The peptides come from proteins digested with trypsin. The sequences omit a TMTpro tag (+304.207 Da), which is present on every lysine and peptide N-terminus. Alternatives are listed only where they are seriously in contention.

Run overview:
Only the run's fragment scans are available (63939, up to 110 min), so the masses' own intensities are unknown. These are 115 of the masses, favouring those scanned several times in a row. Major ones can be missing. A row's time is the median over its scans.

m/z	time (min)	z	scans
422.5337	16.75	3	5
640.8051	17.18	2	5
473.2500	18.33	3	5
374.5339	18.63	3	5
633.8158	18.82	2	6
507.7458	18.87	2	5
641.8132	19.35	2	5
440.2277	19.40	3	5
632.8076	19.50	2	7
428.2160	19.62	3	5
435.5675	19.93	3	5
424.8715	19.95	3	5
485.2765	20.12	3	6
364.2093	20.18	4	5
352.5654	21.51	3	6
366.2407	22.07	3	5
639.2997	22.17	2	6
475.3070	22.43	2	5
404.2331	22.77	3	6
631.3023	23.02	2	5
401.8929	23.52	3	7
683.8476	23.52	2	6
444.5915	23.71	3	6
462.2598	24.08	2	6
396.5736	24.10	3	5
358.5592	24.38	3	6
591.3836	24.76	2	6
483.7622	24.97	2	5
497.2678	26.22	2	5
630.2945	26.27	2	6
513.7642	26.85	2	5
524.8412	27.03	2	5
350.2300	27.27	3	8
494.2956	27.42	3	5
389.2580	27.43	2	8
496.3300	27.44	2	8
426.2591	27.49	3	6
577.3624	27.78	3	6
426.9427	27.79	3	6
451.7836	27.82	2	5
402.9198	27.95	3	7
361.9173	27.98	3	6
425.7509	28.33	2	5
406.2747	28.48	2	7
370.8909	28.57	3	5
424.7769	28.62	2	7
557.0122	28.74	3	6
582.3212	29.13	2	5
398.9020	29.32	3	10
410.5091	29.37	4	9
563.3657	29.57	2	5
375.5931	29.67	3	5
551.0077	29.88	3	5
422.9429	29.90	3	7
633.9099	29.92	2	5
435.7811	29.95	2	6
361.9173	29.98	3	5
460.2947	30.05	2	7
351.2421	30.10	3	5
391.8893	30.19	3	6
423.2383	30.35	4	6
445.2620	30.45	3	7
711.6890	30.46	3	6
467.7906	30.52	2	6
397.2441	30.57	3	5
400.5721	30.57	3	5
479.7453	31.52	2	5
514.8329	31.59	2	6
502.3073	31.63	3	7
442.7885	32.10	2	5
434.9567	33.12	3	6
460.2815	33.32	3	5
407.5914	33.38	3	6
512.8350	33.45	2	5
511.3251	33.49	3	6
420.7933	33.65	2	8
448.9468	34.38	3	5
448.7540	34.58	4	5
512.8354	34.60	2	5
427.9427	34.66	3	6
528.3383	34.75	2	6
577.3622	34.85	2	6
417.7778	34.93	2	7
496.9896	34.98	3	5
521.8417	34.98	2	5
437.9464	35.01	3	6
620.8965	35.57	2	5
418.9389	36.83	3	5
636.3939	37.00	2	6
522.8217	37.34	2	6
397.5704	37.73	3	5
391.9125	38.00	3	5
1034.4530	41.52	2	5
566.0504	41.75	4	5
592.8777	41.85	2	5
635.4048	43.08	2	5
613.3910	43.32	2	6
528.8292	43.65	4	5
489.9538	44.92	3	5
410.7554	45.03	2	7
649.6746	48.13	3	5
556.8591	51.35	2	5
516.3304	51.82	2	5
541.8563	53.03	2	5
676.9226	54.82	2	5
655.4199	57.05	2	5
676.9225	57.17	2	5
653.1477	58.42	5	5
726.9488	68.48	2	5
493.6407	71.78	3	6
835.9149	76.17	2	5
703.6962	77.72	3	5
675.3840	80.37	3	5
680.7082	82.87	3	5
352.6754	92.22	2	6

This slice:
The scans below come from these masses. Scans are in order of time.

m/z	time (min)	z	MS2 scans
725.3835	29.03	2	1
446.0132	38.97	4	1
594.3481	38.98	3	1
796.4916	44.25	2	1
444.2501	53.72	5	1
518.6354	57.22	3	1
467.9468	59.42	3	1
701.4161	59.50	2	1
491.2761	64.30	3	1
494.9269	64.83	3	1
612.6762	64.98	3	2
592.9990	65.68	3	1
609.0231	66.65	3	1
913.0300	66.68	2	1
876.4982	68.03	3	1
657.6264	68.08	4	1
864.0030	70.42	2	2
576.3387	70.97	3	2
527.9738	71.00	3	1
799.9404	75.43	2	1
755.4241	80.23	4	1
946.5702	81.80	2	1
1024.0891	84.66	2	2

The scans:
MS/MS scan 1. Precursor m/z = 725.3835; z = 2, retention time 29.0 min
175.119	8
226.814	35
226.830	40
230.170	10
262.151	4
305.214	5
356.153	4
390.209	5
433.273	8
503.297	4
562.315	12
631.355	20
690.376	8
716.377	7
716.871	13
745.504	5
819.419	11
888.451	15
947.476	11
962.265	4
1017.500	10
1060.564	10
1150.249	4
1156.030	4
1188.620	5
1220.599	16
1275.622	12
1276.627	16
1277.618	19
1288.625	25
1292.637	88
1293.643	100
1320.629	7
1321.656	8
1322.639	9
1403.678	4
Ranking:
1. QEQEQLQSR (near certain, 99%)
Fragment ions: y1 175.12, y2 262.15, whole tag 305.21, y3 390.21, b1 433.27, y4 503.30, b2 562.32, y5 631.36, b3 690.38, p-H2O²⁺ 716.38, p-NH3²⁺ 716.87, b4 819.42, y7 888.45, b5 947.48, y8 1017.50, b6 1060.56, b7 1188.62

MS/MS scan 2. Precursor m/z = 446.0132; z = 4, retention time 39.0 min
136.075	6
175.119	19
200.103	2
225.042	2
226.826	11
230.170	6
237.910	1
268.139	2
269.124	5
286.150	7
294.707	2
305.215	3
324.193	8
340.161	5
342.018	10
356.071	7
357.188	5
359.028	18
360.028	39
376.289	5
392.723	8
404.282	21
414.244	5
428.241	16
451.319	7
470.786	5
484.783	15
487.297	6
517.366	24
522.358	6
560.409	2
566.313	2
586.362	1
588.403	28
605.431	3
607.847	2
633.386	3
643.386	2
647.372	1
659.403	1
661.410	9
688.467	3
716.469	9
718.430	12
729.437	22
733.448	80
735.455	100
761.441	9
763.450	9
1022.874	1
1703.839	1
Ranking:
1. RADHALYQAK (very likely, 90%)
Fragment ions: imm. Y 136.08, whole tag 305.22, b3²⁺ 324.19, b4²⁺ 392.72, b5²⁺ 428.24, y1 451.32, b6²⁺ 484.78, y2 522.36, b7²⁺ 566.31, y3-NH3 633.39, b3 647.37

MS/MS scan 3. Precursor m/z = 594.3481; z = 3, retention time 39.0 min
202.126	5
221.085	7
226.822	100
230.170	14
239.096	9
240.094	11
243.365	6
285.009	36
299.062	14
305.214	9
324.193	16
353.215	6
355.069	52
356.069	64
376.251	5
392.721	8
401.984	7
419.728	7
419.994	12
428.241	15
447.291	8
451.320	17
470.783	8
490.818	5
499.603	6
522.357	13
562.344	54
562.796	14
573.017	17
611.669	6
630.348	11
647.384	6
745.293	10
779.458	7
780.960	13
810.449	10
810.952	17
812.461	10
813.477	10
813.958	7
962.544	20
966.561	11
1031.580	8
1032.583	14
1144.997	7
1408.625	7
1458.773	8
The same neutral mass as scan 2, in a different charge state and at about the same time. Shared peaks include scan 2's b3, b3²⁺, b4²⁺, b5²⁺, y1 and y2.
Ranking:
1. RADHALYQAK (very likely, 90%)
Fragment ions: whole tag 305.21, b3²⁺ 324.19, b4²⁺ 392.72, b5-NH3²⁺ 419.73, b5²⁺ 428.24, y1 451.32, y2 522.36, b8²⁺ 630.35, b3 647.38, y4 813.48

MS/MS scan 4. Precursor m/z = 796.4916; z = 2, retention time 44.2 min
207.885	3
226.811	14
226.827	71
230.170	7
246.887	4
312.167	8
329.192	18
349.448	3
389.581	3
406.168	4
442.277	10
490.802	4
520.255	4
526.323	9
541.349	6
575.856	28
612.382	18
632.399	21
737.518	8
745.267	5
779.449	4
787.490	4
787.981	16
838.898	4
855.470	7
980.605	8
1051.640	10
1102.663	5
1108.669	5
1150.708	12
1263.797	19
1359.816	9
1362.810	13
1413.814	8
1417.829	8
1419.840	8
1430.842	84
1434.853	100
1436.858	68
Ranking:
1. KNEAVLPGR (near certain, 99%)
Fragment ions: y3-NH3 312.17, y3 329.19, y4 442.28, b4²⁺ 526.32, y5 541.35, b5²⁺ 575.86, y6 612.38, b6²⁺ 632.40, b1 737.52, p-H2O²⁺ 787.49, p-NH3²⁺ 787.98, y8 855.47, b3 980.61, b4 1051.64, b5 1150.71, b6 1263.80

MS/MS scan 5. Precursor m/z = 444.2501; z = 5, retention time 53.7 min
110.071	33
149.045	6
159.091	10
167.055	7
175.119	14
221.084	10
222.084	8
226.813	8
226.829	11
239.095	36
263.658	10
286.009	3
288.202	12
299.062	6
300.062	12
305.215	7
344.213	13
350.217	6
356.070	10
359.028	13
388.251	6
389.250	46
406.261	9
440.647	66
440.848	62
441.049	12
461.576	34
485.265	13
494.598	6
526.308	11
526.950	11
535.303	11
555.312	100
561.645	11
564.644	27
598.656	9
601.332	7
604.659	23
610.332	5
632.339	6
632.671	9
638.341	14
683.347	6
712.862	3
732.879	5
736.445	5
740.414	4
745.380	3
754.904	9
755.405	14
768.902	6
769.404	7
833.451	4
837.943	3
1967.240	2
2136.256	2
Ranking:
1. TEWYREGRVPLHTLR (near certain, 99%)
Fragment ions: imm. H 110.07, imm. W 159.09, y1 175.12, y4²⁺ 263.66, y2 288.20, whole tag 305.22, y9³⁺ 350.22, y3 389.25, b1 406.26, p-H2O⁵⁺ 440.65, p-NH3⁵⁺ 440.85, p-NH3⁵⁺ isotope 441.05, b8³⁺ 461.58, b9³⁺ 494.60, y4 526.31, b10³⁺ 526.95, b2 535.30, y13³⁺ 561.65, b11³⁺ 564.64, y14³⁺ 604.66, b12³⁺ 610.33, b8-NH3²⁺ 683.35, b9-NH3²⁺ 732.88, y6 736.45, y12-NH3²⁺ 740.41, y13-NH3²⁺ 833.45, b11-NH3²⁺ 837.94

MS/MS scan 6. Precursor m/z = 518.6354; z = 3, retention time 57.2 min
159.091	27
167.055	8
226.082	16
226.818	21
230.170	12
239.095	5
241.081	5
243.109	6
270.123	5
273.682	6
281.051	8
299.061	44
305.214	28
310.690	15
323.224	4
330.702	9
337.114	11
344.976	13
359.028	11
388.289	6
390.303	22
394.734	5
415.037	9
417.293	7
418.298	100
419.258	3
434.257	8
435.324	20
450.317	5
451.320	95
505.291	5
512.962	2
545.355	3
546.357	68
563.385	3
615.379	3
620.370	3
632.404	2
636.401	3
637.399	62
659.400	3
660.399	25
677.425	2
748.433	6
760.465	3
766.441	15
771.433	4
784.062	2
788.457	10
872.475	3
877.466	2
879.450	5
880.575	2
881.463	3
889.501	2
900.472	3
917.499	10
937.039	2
Ranking:
1. LQNQEWK (near certain, 99%)
Fragment ions: imm. W 159.09, int(QN) 243.11, whole tag 305.21, y2-NH3²⁺ 310.69, a1 390.30, b1 418.30, y1 451.32, p-NH3³⁺ 512.96, b2 546.36, y2-NH3 620.37, a3 632.40, y2 637.40, b3 660.40, y3-H2O 748.43, a4 760.47, y3 766.44, b4-NH3 771.43, b4 788.46, y4-NH3 877.47, a5 889.50, b5-NH3 900.47, b5 917.50

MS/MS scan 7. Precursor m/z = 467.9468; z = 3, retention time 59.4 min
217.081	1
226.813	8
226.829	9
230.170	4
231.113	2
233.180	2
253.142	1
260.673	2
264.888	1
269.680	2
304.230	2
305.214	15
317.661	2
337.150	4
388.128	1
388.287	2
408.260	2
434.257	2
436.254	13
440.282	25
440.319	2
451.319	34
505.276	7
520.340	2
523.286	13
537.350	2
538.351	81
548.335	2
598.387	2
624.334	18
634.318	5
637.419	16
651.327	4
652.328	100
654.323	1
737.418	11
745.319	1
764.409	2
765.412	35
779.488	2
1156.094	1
Ranking:
1. MSEIVSK (near certain, 98%)
Fragment ions: int(SE) 217.08, y2-H2O²⁺ 260.67, y2²⁺ 269.68, whole tag 305.21, a1 408.26, b1 436.25, y1 451.32, b2-H2O 505.28, y2-H2O 520.34, b2 523.29, y2 538.35, a3 624.33, b3-H2O 634.32, y3 637.42, b3 652.33, a4 737.42, b4 765.41

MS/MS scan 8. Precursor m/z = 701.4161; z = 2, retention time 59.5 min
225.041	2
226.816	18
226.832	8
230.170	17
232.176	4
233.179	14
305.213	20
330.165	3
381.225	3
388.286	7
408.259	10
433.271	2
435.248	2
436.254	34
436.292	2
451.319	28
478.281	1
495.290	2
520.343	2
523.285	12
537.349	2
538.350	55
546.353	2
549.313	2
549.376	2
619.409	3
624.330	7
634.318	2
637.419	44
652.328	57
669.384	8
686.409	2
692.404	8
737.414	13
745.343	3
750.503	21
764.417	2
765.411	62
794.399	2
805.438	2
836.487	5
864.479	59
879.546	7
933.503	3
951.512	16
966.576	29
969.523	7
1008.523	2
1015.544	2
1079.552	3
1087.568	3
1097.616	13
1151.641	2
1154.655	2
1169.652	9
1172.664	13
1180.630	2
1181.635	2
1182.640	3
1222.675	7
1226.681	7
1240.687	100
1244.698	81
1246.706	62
Same neutral mass as scan 7, at another charge and at about the same time. The peaks in common include scan 7's b1, b2, b3, b4, y1, y2 and y3.
Ranking:
1. MSEIVSK (near certain, 99%)
Fragment ions: whole tag 305.21, int(SEI) 330.17, a1 408.26, b1 436.25, y1 451.32, a2 495.29, y2-H2O 520.34, b2 523.29, y2 538.35, y3-H2O 619.41, a3 624.33, b3-H2O 634.32, y3 637.42, b3 652.33, p-H2O²⁺ 692.40, a4 737.41, y4 750.50, b4 765.41, a5 836.49, b5 864.48, y5 879.55, b6-H2O 933.50, b6 951.51, y6 966.58

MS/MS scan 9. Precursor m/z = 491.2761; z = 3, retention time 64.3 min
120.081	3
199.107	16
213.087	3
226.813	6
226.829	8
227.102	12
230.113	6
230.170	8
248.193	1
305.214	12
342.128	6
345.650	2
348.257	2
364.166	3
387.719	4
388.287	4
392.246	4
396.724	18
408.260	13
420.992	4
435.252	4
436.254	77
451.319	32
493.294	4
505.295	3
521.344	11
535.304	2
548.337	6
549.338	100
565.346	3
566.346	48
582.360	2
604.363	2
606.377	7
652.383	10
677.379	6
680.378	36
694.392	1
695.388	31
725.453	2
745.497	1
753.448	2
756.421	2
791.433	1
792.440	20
Ranking:
1. MLMPEDK (near certain, 99%)
Fragment ions: int(PE-CO) 199.11, int(PE) 227.10, whole tag 305.21, int(PED) 342.13, y4-H2O²⁺ 387.72, y4²⁺ 396.72, a1 408.26, b1 436.25, y1 451.32, a2 521.34, y2-H2O 548.34, b2 549.34, y2 566.35, a3 652.38, y3-H2O 677.38, b3 680.38, y3 695.39, y4 792.44

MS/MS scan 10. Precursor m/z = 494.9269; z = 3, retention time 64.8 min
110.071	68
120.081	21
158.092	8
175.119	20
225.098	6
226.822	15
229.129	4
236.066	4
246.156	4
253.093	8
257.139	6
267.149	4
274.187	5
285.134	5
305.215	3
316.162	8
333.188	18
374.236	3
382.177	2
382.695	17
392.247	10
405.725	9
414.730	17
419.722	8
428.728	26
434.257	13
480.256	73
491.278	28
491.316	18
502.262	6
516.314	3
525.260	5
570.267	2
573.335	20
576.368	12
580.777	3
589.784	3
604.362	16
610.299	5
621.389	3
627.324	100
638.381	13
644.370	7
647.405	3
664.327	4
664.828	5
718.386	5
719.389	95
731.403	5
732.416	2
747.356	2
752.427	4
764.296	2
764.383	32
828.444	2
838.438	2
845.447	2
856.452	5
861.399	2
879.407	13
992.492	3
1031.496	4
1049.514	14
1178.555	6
Ranking:
1. EGLDHFFSAR (near certain, 99%)
Fragment ions: imm. H 110.07, imm. F 120.08, y1-NH3 158.09, y1 175.12, int(DH-CO) 225.10, y2-NH3 229.13, y2 246.16, int(DH) 253.09, int(HF-CO) 257.14, int(HF) 285.13, whole tag 305.22, y3-NH3 316.16, y3 333.19, int(FFS) 382.18, y6²⁺ 382.70, b5-H2O²⁺ 419.72, b5²⁺ 428.73, b1 434.26, y4 480.26, b2 491.28, b6²⁺ 502.26, y9²⁺ 525.26, a3 576.37, b3 604.36, y5-NH3 610.30, y5 627.32, b4 719.39, y6-NH3 747.36, y6 764.38, b5-H2O 838.44, b5 856.45, y7-H2O 861.40, y7 879.41, y8 992.49, y9-H2O 1031.50, y9 1049.51
Looks chimeric with: SVFNSAGLEVR (3+), giving y2 274.19, b2 491.32, y4 516.31, y5 573.34, b3 638.38, y6 644.37, y7 731.40, b4 752.43, y8 845.45

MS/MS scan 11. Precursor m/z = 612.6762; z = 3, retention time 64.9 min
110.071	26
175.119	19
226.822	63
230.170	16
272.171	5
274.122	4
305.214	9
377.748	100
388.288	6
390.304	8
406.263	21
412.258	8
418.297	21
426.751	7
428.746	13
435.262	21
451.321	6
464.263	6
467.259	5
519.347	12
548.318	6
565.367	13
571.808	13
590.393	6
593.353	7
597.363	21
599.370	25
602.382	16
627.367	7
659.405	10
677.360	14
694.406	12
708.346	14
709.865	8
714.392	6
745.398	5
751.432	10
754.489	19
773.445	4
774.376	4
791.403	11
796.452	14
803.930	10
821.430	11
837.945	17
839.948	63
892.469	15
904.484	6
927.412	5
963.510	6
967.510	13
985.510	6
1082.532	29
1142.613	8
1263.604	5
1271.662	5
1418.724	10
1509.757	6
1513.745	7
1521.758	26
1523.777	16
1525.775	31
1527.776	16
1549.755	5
Ranking:
1. LFEGSEN[Deamidated]FKR (near certain, 99%)
Fragment ions: y1 175.12, whole tag 305.21, y3²⁺ 377.75, a1 390.30, b1 418.30, y4-NH3²⁺ 426.75, y4²⁺ 435.26, b2 565.37, y7²⁺ 571.81, y2-NH3 590.39, b3 694.41, y9²⁺ 709.87, b4 751.43, y3 754.49, b6 967.51, b7 1082.53, y7 1142.61, y8 1271.66, y9 1418.72

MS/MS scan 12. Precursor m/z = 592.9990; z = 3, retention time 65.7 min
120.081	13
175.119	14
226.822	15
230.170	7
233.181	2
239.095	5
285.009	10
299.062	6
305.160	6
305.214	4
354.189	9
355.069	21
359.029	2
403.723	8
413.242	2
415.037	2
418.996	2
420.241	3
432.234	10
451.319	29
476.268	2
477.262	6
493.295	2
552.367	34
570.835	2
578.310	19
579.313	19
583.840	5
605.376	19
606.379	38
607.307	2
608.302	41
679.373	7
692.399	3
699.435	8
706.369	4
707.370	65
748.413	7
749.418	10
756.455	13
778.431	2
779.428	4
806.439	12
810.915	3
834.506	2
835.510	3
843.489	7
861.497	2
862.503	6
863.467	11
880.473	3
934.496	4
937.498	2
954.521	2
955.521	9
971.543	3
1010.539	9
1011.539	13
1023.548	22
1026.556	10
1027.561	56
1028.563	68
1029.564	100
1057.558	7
Ranking:
1. DGMVVGASGFTK (near certain, 99%)
Fragment ions: imm. F 120.08, whole tag 305.21, y5-H2O²⁺ 413.24, b1 420.24, y1 451.32, b2 477.26, y2 552.37, b3 608.30, y11²⁺ 679.37, y3 699.44, b4 707.37, y4 756.46, b5 806.44, y5 843.49, b6 863.47, b7 934.50, y7-NH3 954.52, y7 971.54
Looks chimeric with: TGDIGLFR (2+), giving y1 175.12, b3 578.31, y5 605.38, b5 748.41, b6 861.50

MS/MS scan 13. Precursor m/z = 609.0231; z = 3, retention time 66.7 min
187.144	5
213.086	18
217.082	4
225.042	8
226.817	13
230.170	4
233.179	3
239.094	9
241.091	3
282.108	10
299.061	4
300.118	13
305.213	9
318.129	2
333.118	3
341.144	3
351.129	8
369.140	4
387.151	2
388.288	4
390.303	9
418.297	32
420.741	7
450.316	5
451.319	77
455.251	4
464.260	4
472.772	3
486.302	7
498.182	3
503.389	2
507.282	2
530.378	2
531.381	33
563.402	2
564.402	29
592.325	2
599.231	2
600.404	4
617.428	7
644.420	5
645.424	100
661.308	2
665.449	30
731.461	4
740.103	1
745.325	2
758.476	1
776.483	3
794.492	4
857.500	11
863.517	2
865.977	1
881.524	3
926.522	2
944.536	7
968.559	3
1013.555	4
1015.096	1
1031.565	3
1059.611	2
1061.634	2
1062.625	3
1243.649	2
Ranking:
1. ILNPDSSETLK (near certain, 99%)
Fragment ions: int(PD) 213.09, int(SE) 217.08, int(PDS-H2O) 282.11, int(PDS) 300.12, whole tag 305.21, int(SET) 318.13, int(PDSS) 387.15, a1 390.30, b1 418.30, y1 451.32, a2 503.39, b2 531.38, y2 564.40, a3 617.43, b3 645.42, y3 665.45, y4-H2O 776.48, y4 794.49, b5 857.50, y5-H2O 863.52, y5 881.52, b6-H2O 926.52, b6 944.54, y6 968.56, b7-H2O 1013.56, b7 1031.57, b9-H2O 1243.65

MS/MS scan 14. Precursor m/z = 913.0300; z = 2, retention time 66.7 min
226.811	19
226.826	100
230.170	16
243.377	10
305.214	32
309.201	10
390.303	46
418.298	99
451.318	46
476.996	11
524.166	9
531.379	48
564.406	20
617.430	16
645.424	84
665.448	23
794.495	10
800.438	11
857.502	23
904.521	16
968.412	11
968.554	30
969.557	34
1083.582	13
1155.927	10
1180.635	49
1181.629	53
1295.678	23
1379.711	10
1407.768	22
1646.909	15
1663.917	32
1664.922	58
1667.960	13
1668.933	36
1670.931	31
The same neutral mass as scan 13, in a different charge state and at about the same time. The peaks in common include that scan's b2, b3, b5, y1, y2, y3, y4 and y6.
Ranking:
1. ILNPDSSETLK (near certain, 99%)
Fragment ions: whole tag 305.21, a1 390.30, b1 418.30, y1 451.32, b2 531.38, y2 564.41, a3 617.43, b3 645.42, y3 665.45, y4 794.50, b5 857.50, p-NH3²⁺ 904.52, y6 968.55, y6 isotope 969.56, y7 1083.58, y8 1180.64, y8 isotope 1181.63, y10 1407.77

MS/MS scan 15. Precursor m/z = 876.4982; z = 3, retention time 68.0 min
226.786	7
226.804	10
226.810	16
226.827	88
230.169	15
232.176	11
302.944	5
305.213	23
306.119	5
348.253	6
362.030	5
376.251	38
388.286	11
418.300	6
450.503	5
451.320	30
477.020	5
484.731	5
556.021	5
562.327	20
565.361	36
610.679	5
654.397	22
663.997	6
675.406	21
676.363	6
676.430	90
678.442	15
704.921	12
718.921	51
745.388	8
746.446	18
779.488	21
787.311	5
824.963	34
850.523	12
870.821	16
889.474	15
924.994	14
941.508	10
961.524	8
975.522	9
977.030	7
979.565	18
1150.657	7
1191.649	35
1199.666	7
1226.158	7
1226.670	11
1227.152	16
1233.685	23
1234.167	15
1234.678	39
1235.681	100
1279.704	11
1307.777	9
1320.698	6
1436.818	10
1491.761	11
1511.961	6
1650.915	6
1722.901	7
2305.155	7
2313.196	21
Ranking:
1. AWLAEKEPDEATINK (near certain, 99%)
Fragment ions: whole tag 305.21, a1 348.25, b1 376.25, y1 451.32, b2 562.33, y2 565.36, b6²⁺ 654.40, b3 675.41, y3 678.44, b7²⁺ 718.92, b4 746.45, y4 779.49, b9²⁺ 824.96, y5 850.52, p-NH3³⁺ 870.82, b10²⁺ 889.47, b11²⁺ 924.99, y11²⁺ 941.51, b12²⁺ 975.52, y12²⁺ 977.03, y6 979.57, y8 1191.65, b6 1307.78, y9 1320.70, b7 1436.82

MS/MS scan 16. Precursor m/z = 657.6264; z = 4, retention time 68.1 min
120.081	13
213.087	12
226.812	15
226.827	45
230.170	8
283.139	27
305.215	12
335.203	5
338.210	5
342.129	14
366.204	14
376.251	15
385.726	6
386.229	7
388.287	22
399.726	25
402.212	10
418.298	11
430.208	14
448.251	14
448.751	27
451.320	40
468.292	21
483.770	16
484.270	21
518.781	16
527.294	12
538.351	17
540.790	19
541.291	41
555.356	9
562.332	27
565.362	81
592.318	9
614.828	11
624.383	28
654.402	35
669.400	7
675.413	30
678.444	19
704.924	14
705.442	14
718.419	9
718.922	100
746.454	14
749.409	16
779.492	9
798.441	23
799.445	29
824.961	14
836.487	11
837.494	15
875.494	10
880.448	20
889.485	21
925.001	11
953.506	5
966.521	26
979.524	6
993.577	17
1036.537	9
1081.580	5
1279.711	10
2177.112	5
Same neutral mass as scan 15, at another charge and at about the same time. The peaks in common include scan 15's b7²⁺, b9²⁺, b10²⁺, b11²⁺, y1, y2, y3 and y4.
Ranking:
1. AWLAEKEPDEATINK (near certain, 99%)
Fragment ions: whole tag 305.22, int(EPD) 342.13, b1 376.25, y1 451.32, b2 562.33, y2 565.36, b6²⁺ 654.40, b3 675.41, y3 678.44, b7²⁺ 718.92, b4 746.45, y4 779.49, b9²⁺ 824.96, b5 875.49, b10²⁺ 889.49, b11²⁺ 925.00, b12-H2O²⁺ 966.52
Looks chimeric with: QASTGMVGVNVGVPVPR (3+), giving y4 468.29, y6 624.38, b5 749.41, y8 837.49, b6 880.45, b7 979.52, y10 993.58, b8 1036.54

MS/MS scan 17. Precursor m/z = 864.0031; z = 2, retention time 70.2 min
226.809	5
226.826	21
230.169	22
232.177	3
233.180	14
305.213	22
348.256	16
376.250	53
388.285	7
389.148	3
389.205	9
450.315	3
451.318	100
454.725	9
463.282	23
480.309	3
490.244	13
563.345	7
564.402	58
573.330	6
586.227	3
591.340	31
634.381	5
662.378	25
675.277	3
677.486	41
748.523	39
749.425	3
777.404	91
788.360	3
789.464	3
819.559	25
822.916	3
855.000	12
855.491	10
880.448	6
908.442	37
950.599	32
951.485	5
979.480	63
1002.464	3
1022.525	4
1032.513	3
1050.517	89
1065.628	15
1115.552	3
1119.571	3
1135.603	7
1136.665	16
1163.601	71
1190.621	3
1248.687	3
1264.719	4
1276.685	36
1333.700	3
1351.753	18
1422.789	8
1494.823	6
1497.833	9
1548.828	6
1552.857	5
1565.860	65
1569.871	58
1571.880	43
Ranking:
1. ASQADMAALIK (near certain, 99%)
Fragment ions: whole tag 305.21, a1 348.26, b1 376.25, int(ADMA) 389.15, y1 451.32, b2 463.28, a3 563.35, y2 564.40, b3-H2O 573.33, b3 591.34, a4 634.38, b4 662.38, y3 677.49, y4 748.52, b5 777.40, y5 819.56, p-H2O²⁺ 855.00, p-NH3²⁺ 855.49, a6 880.45, b6 908.44, y6 950.60, a7 951.49, b7 979.48, a8 1022.53, b8-H2O 1032.51, b8 1050.52, y7 1065.63, a9 1135.60, y8 1136.67, b9 1163.60, a10 1248.69, y9 1264.72, b10 1276.69, y10 1351.75

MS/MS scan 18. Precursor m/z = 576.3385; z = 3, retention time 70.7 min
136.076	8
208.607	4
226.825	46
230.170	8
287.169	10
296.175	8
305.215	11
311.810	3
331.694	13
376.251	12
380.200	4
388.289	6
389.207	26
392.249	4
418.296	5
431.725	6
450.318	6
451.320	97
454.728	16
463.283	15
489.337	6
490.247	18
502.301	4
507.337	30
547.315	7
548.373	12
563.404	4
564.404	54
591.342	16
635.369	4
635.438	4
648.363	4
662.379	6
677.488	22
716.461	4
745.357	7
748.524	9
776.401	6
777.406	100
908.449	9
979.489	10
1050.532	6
The same neutral mass as scan 17, at another charge and at about the same time. Shared peaks include scan 17's b4, b5, b6, b7, y1, y2, y3 and y4.
Ranking:
1. ASQADMAALIK (near certain, 99%)
Fragment ions: whole tag 305.22, b1 376.25, y1 451.32, b2 463.28, y2 564.40, b3 591.34, b4 662.38, y3 677.49, y4 748.52, b5 777.41, b6 908.45, b7 979.49

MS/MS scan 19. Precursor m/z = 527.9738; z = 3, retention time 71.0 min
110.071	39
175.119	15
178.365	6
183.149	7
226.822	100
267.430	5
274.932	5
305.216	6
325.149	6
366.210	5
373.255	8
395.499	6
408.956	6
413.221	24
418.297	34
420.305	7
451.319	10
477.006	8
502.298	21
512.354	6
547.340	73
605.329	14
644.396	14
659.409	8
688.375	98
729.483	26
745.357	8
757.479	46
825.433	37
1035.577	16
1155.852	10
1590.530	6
Ranking:
1. IEPIHWEVVR (near certain, 99%)
Fragment ions: imm. H 110.07, y1 175.12, whole tag 305.22, y3 373.26, y6²⁺ 413.22, b1 418.30, y4 502.30, b2 547.34, b7²⁺ 605.33, b3 644.40, y5 688.38, a4 729.48, b4 757.48, y6 825.43, y8 1035.58

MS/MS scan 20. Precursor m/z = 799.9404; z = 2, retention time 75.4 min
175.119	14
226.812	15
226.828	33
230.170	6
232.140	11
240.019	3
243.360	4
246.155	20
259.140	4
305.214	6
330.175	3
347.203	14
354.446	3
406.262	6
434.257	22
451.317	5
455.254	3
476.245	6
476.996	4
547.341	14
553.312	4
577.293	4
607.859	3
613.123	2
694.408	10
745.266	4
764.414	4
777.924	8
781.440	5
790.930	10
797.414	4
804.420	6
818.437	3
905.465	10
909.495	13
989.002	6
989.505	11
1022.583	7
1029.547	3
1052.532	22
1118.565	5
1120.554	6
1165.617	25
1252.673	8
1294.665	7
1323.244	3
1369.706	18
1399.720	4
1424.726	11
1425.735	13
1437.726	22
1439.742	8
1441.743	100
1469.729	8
Ranking:
1. EIFSQLTEATR (near certain, 99%)
Fragment ions: y1 175.12, y2-NH3 259.14, whole tag 305.21, y3-NH3 330.18, y3 347.20, a1 406.26, b1 434.26, y4 476.25, b2 547.34, y5 577.29, b3 694.41, b4 781.44, p-H2O²⁺ 790.93, y7 818.44, y8 905.47, b5 909.50, b6 1022.58, y9 1052.53, y10 1165.62, b8 1252.67

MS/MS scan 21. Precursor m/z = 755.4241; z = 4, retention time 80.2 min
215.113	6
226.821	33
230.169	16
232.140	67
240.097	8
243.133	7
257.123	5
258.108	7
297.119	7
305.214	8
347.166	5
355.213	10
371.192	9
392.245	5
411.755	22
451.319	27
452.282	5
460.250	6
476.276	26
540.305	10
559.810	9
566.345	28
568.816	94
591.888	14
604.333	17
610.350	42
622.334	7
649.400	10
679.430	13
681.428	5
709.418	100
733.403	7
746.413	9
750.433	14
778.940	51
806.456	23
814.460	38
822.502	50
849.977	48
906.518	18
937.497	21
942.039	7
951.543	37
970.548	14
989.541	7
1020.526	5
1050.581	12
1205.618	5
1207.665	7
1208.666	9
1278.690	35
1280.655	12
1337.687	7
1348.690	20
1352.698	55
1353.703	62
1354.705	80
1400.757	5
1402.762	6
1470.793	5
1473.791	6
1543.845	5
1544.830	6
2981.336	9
Ranking:
1. FSAVLEQGAIAAGSDDKAIDK (very likely, 90%)
Fragment ions: int(QGA) 257.12, whole tag 305.21, int(LEQ) 371.19, y1 451.32, b1 452.28, y2 566.35, y5²⁺ 591.89, b3 610.35, y6²⁺ 649.40, y3 679.43, a4 681.43, b4 709.42, y8²⁺ 750.43, y9²⁺ 778.94, y10²⁺ 814.46, b5 822.50, y11²⁺ 849.98, y12²⁺ 906.52, y13²⁺ 942.04, b6 951.54, y14²⁺ 970.55, b9 1207.67, b9 isotope 1208.67
Looks chimeric with: SETLAMIIDGR (2+), giving y2 232.14, y3 347.17, y4 460.25, b3 622.33, b5 806.46, b6 937.50, y9 989.54, b7 1050.58, b9 1278.69

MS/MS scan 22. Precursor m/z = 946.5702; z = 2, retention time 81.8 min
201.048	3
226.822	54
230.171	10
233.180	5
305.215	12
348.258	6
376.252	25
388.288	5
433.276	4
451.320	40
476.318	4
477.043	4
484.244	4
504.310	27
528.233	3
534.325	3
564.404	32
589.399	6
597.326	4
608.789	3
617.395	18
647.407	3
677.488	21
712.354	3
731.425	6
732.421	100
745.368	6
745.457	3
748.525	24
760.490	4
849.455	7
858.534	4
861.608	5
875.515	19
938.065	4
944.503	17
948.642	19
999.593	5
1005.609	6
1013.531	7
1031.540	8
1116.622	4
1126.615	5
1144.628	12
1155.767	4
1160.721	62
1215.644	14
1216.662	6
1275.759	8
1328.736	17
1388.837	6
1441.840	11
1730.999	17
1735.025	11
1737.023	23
Ranking:
1. AQLDPDSIALLK (near certain, 99%)
Fragment ions: whole tag 305.22, a1 348.26, b1 376.25, y1 451.32, a2 476.32, int(PDSIA) 484.24, b2 504.31, y2 564.40, a3 589.40, int(PDSIAL) 597.33, b3 617.40, y3 677.49, b4 732.42, y4 748.53, y5 861.61, p-NH3²⁺ 938.07, b6 944.50, y6 948.64, b7-H2O 1013.53, b7 1031.54, a8 1116.62, b8-H2O 1126.62, b8 1144.63, y8 1160.72, b9 1215.64, y9 1275.76, b10 1328.74, y10 1388.84

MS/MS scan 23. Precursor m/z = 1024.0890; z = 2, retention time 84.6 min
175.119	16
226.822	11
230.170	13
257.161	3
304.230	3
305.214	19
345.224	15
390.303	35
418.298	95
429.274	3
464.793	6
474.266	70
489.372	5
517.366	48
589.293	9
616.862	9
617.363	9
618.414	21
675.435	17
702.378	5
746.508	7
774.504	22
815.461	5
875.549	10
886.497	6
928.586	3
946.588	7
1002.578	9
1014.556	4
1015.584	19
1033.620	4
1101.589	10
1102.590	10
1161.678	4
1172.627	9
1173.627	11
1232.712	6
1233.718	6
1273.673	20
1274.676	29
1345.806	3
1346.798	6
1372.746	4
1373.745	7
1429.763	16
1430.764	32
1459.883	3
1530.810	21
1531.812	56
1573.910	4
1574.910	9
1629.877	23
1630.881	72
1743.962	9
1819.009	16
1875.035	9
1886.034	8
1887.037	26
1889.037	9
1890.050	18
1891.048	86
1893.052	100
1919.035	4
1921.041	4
Ranking:
1. IVTGVTASQALLDEAVR (near certain, 99%)
Fragment ions: y1 175.12, y2-NH3 257.16, whole tag 305.21, y3 345.22, a1 390.30, b1 418.30, y4 474.27, a2 489.37, b2 517.37, y5 589.29, b3 618.41, b4 675.44, y6 702.38, a5 746.51, b5 774.50, y7 815.46, b6 875.55, y8 886.50, b7-H2O 928.59, b7 946.59, y9 1014.56, p-NH3²⁺ 1015.58, b8 1033.62, y10 1101.59, y10 isotope 1102.59, b9 1161.68, y11 1172.63, y11 isotope 1173.63, b10 1232.71, b10 isotope 1233.72, y12 1273.67, y12 isotope 1274.68, b11 1345.81, y13 1372.75, y14 1429.76, y15 1530.81, b13 1573.91, y16 1629.88

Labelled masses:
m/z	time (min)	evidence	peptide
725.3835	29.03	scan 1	QEQEQLQSR
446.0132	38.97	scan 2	RADHALYQAK
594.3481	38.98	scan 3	RADHALYQAK
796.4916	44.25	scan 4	KNEAVLPGR
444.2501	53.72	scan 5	TEWYREGRVPLHTLR
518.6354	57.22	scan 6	LQNQEWK
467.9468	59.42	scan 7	MSEIVSK
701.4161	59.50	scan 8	MSEIVSK
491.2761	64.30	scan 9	MLMPEDK
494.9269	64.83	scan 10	EGLDHFFSAR
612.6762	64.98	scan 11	LFEGSEN[Deamidated]FKR
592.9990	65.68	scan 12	DGMVVGASGFTK
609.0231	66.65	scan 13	ILNPDSSETLK
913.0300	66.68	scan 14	ILNPDSSETLK
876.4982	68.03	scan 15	AWLAEKEPDEATINK
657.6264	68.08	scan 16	AWLAEKEPDEATINK
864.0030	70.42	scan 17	ASQADMAALIK
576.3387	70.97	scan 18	ASQADMAALIK
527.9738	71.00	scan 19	IEPIHWEVVR
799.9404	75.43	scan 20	EIFSQLTEATR
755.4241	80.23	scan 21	FSAVLEQGAIAAGSDDKAIDK
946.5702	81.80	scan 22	AQLDPDSIALLK
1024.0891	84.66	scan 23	IVTGVTASQALLDEAVR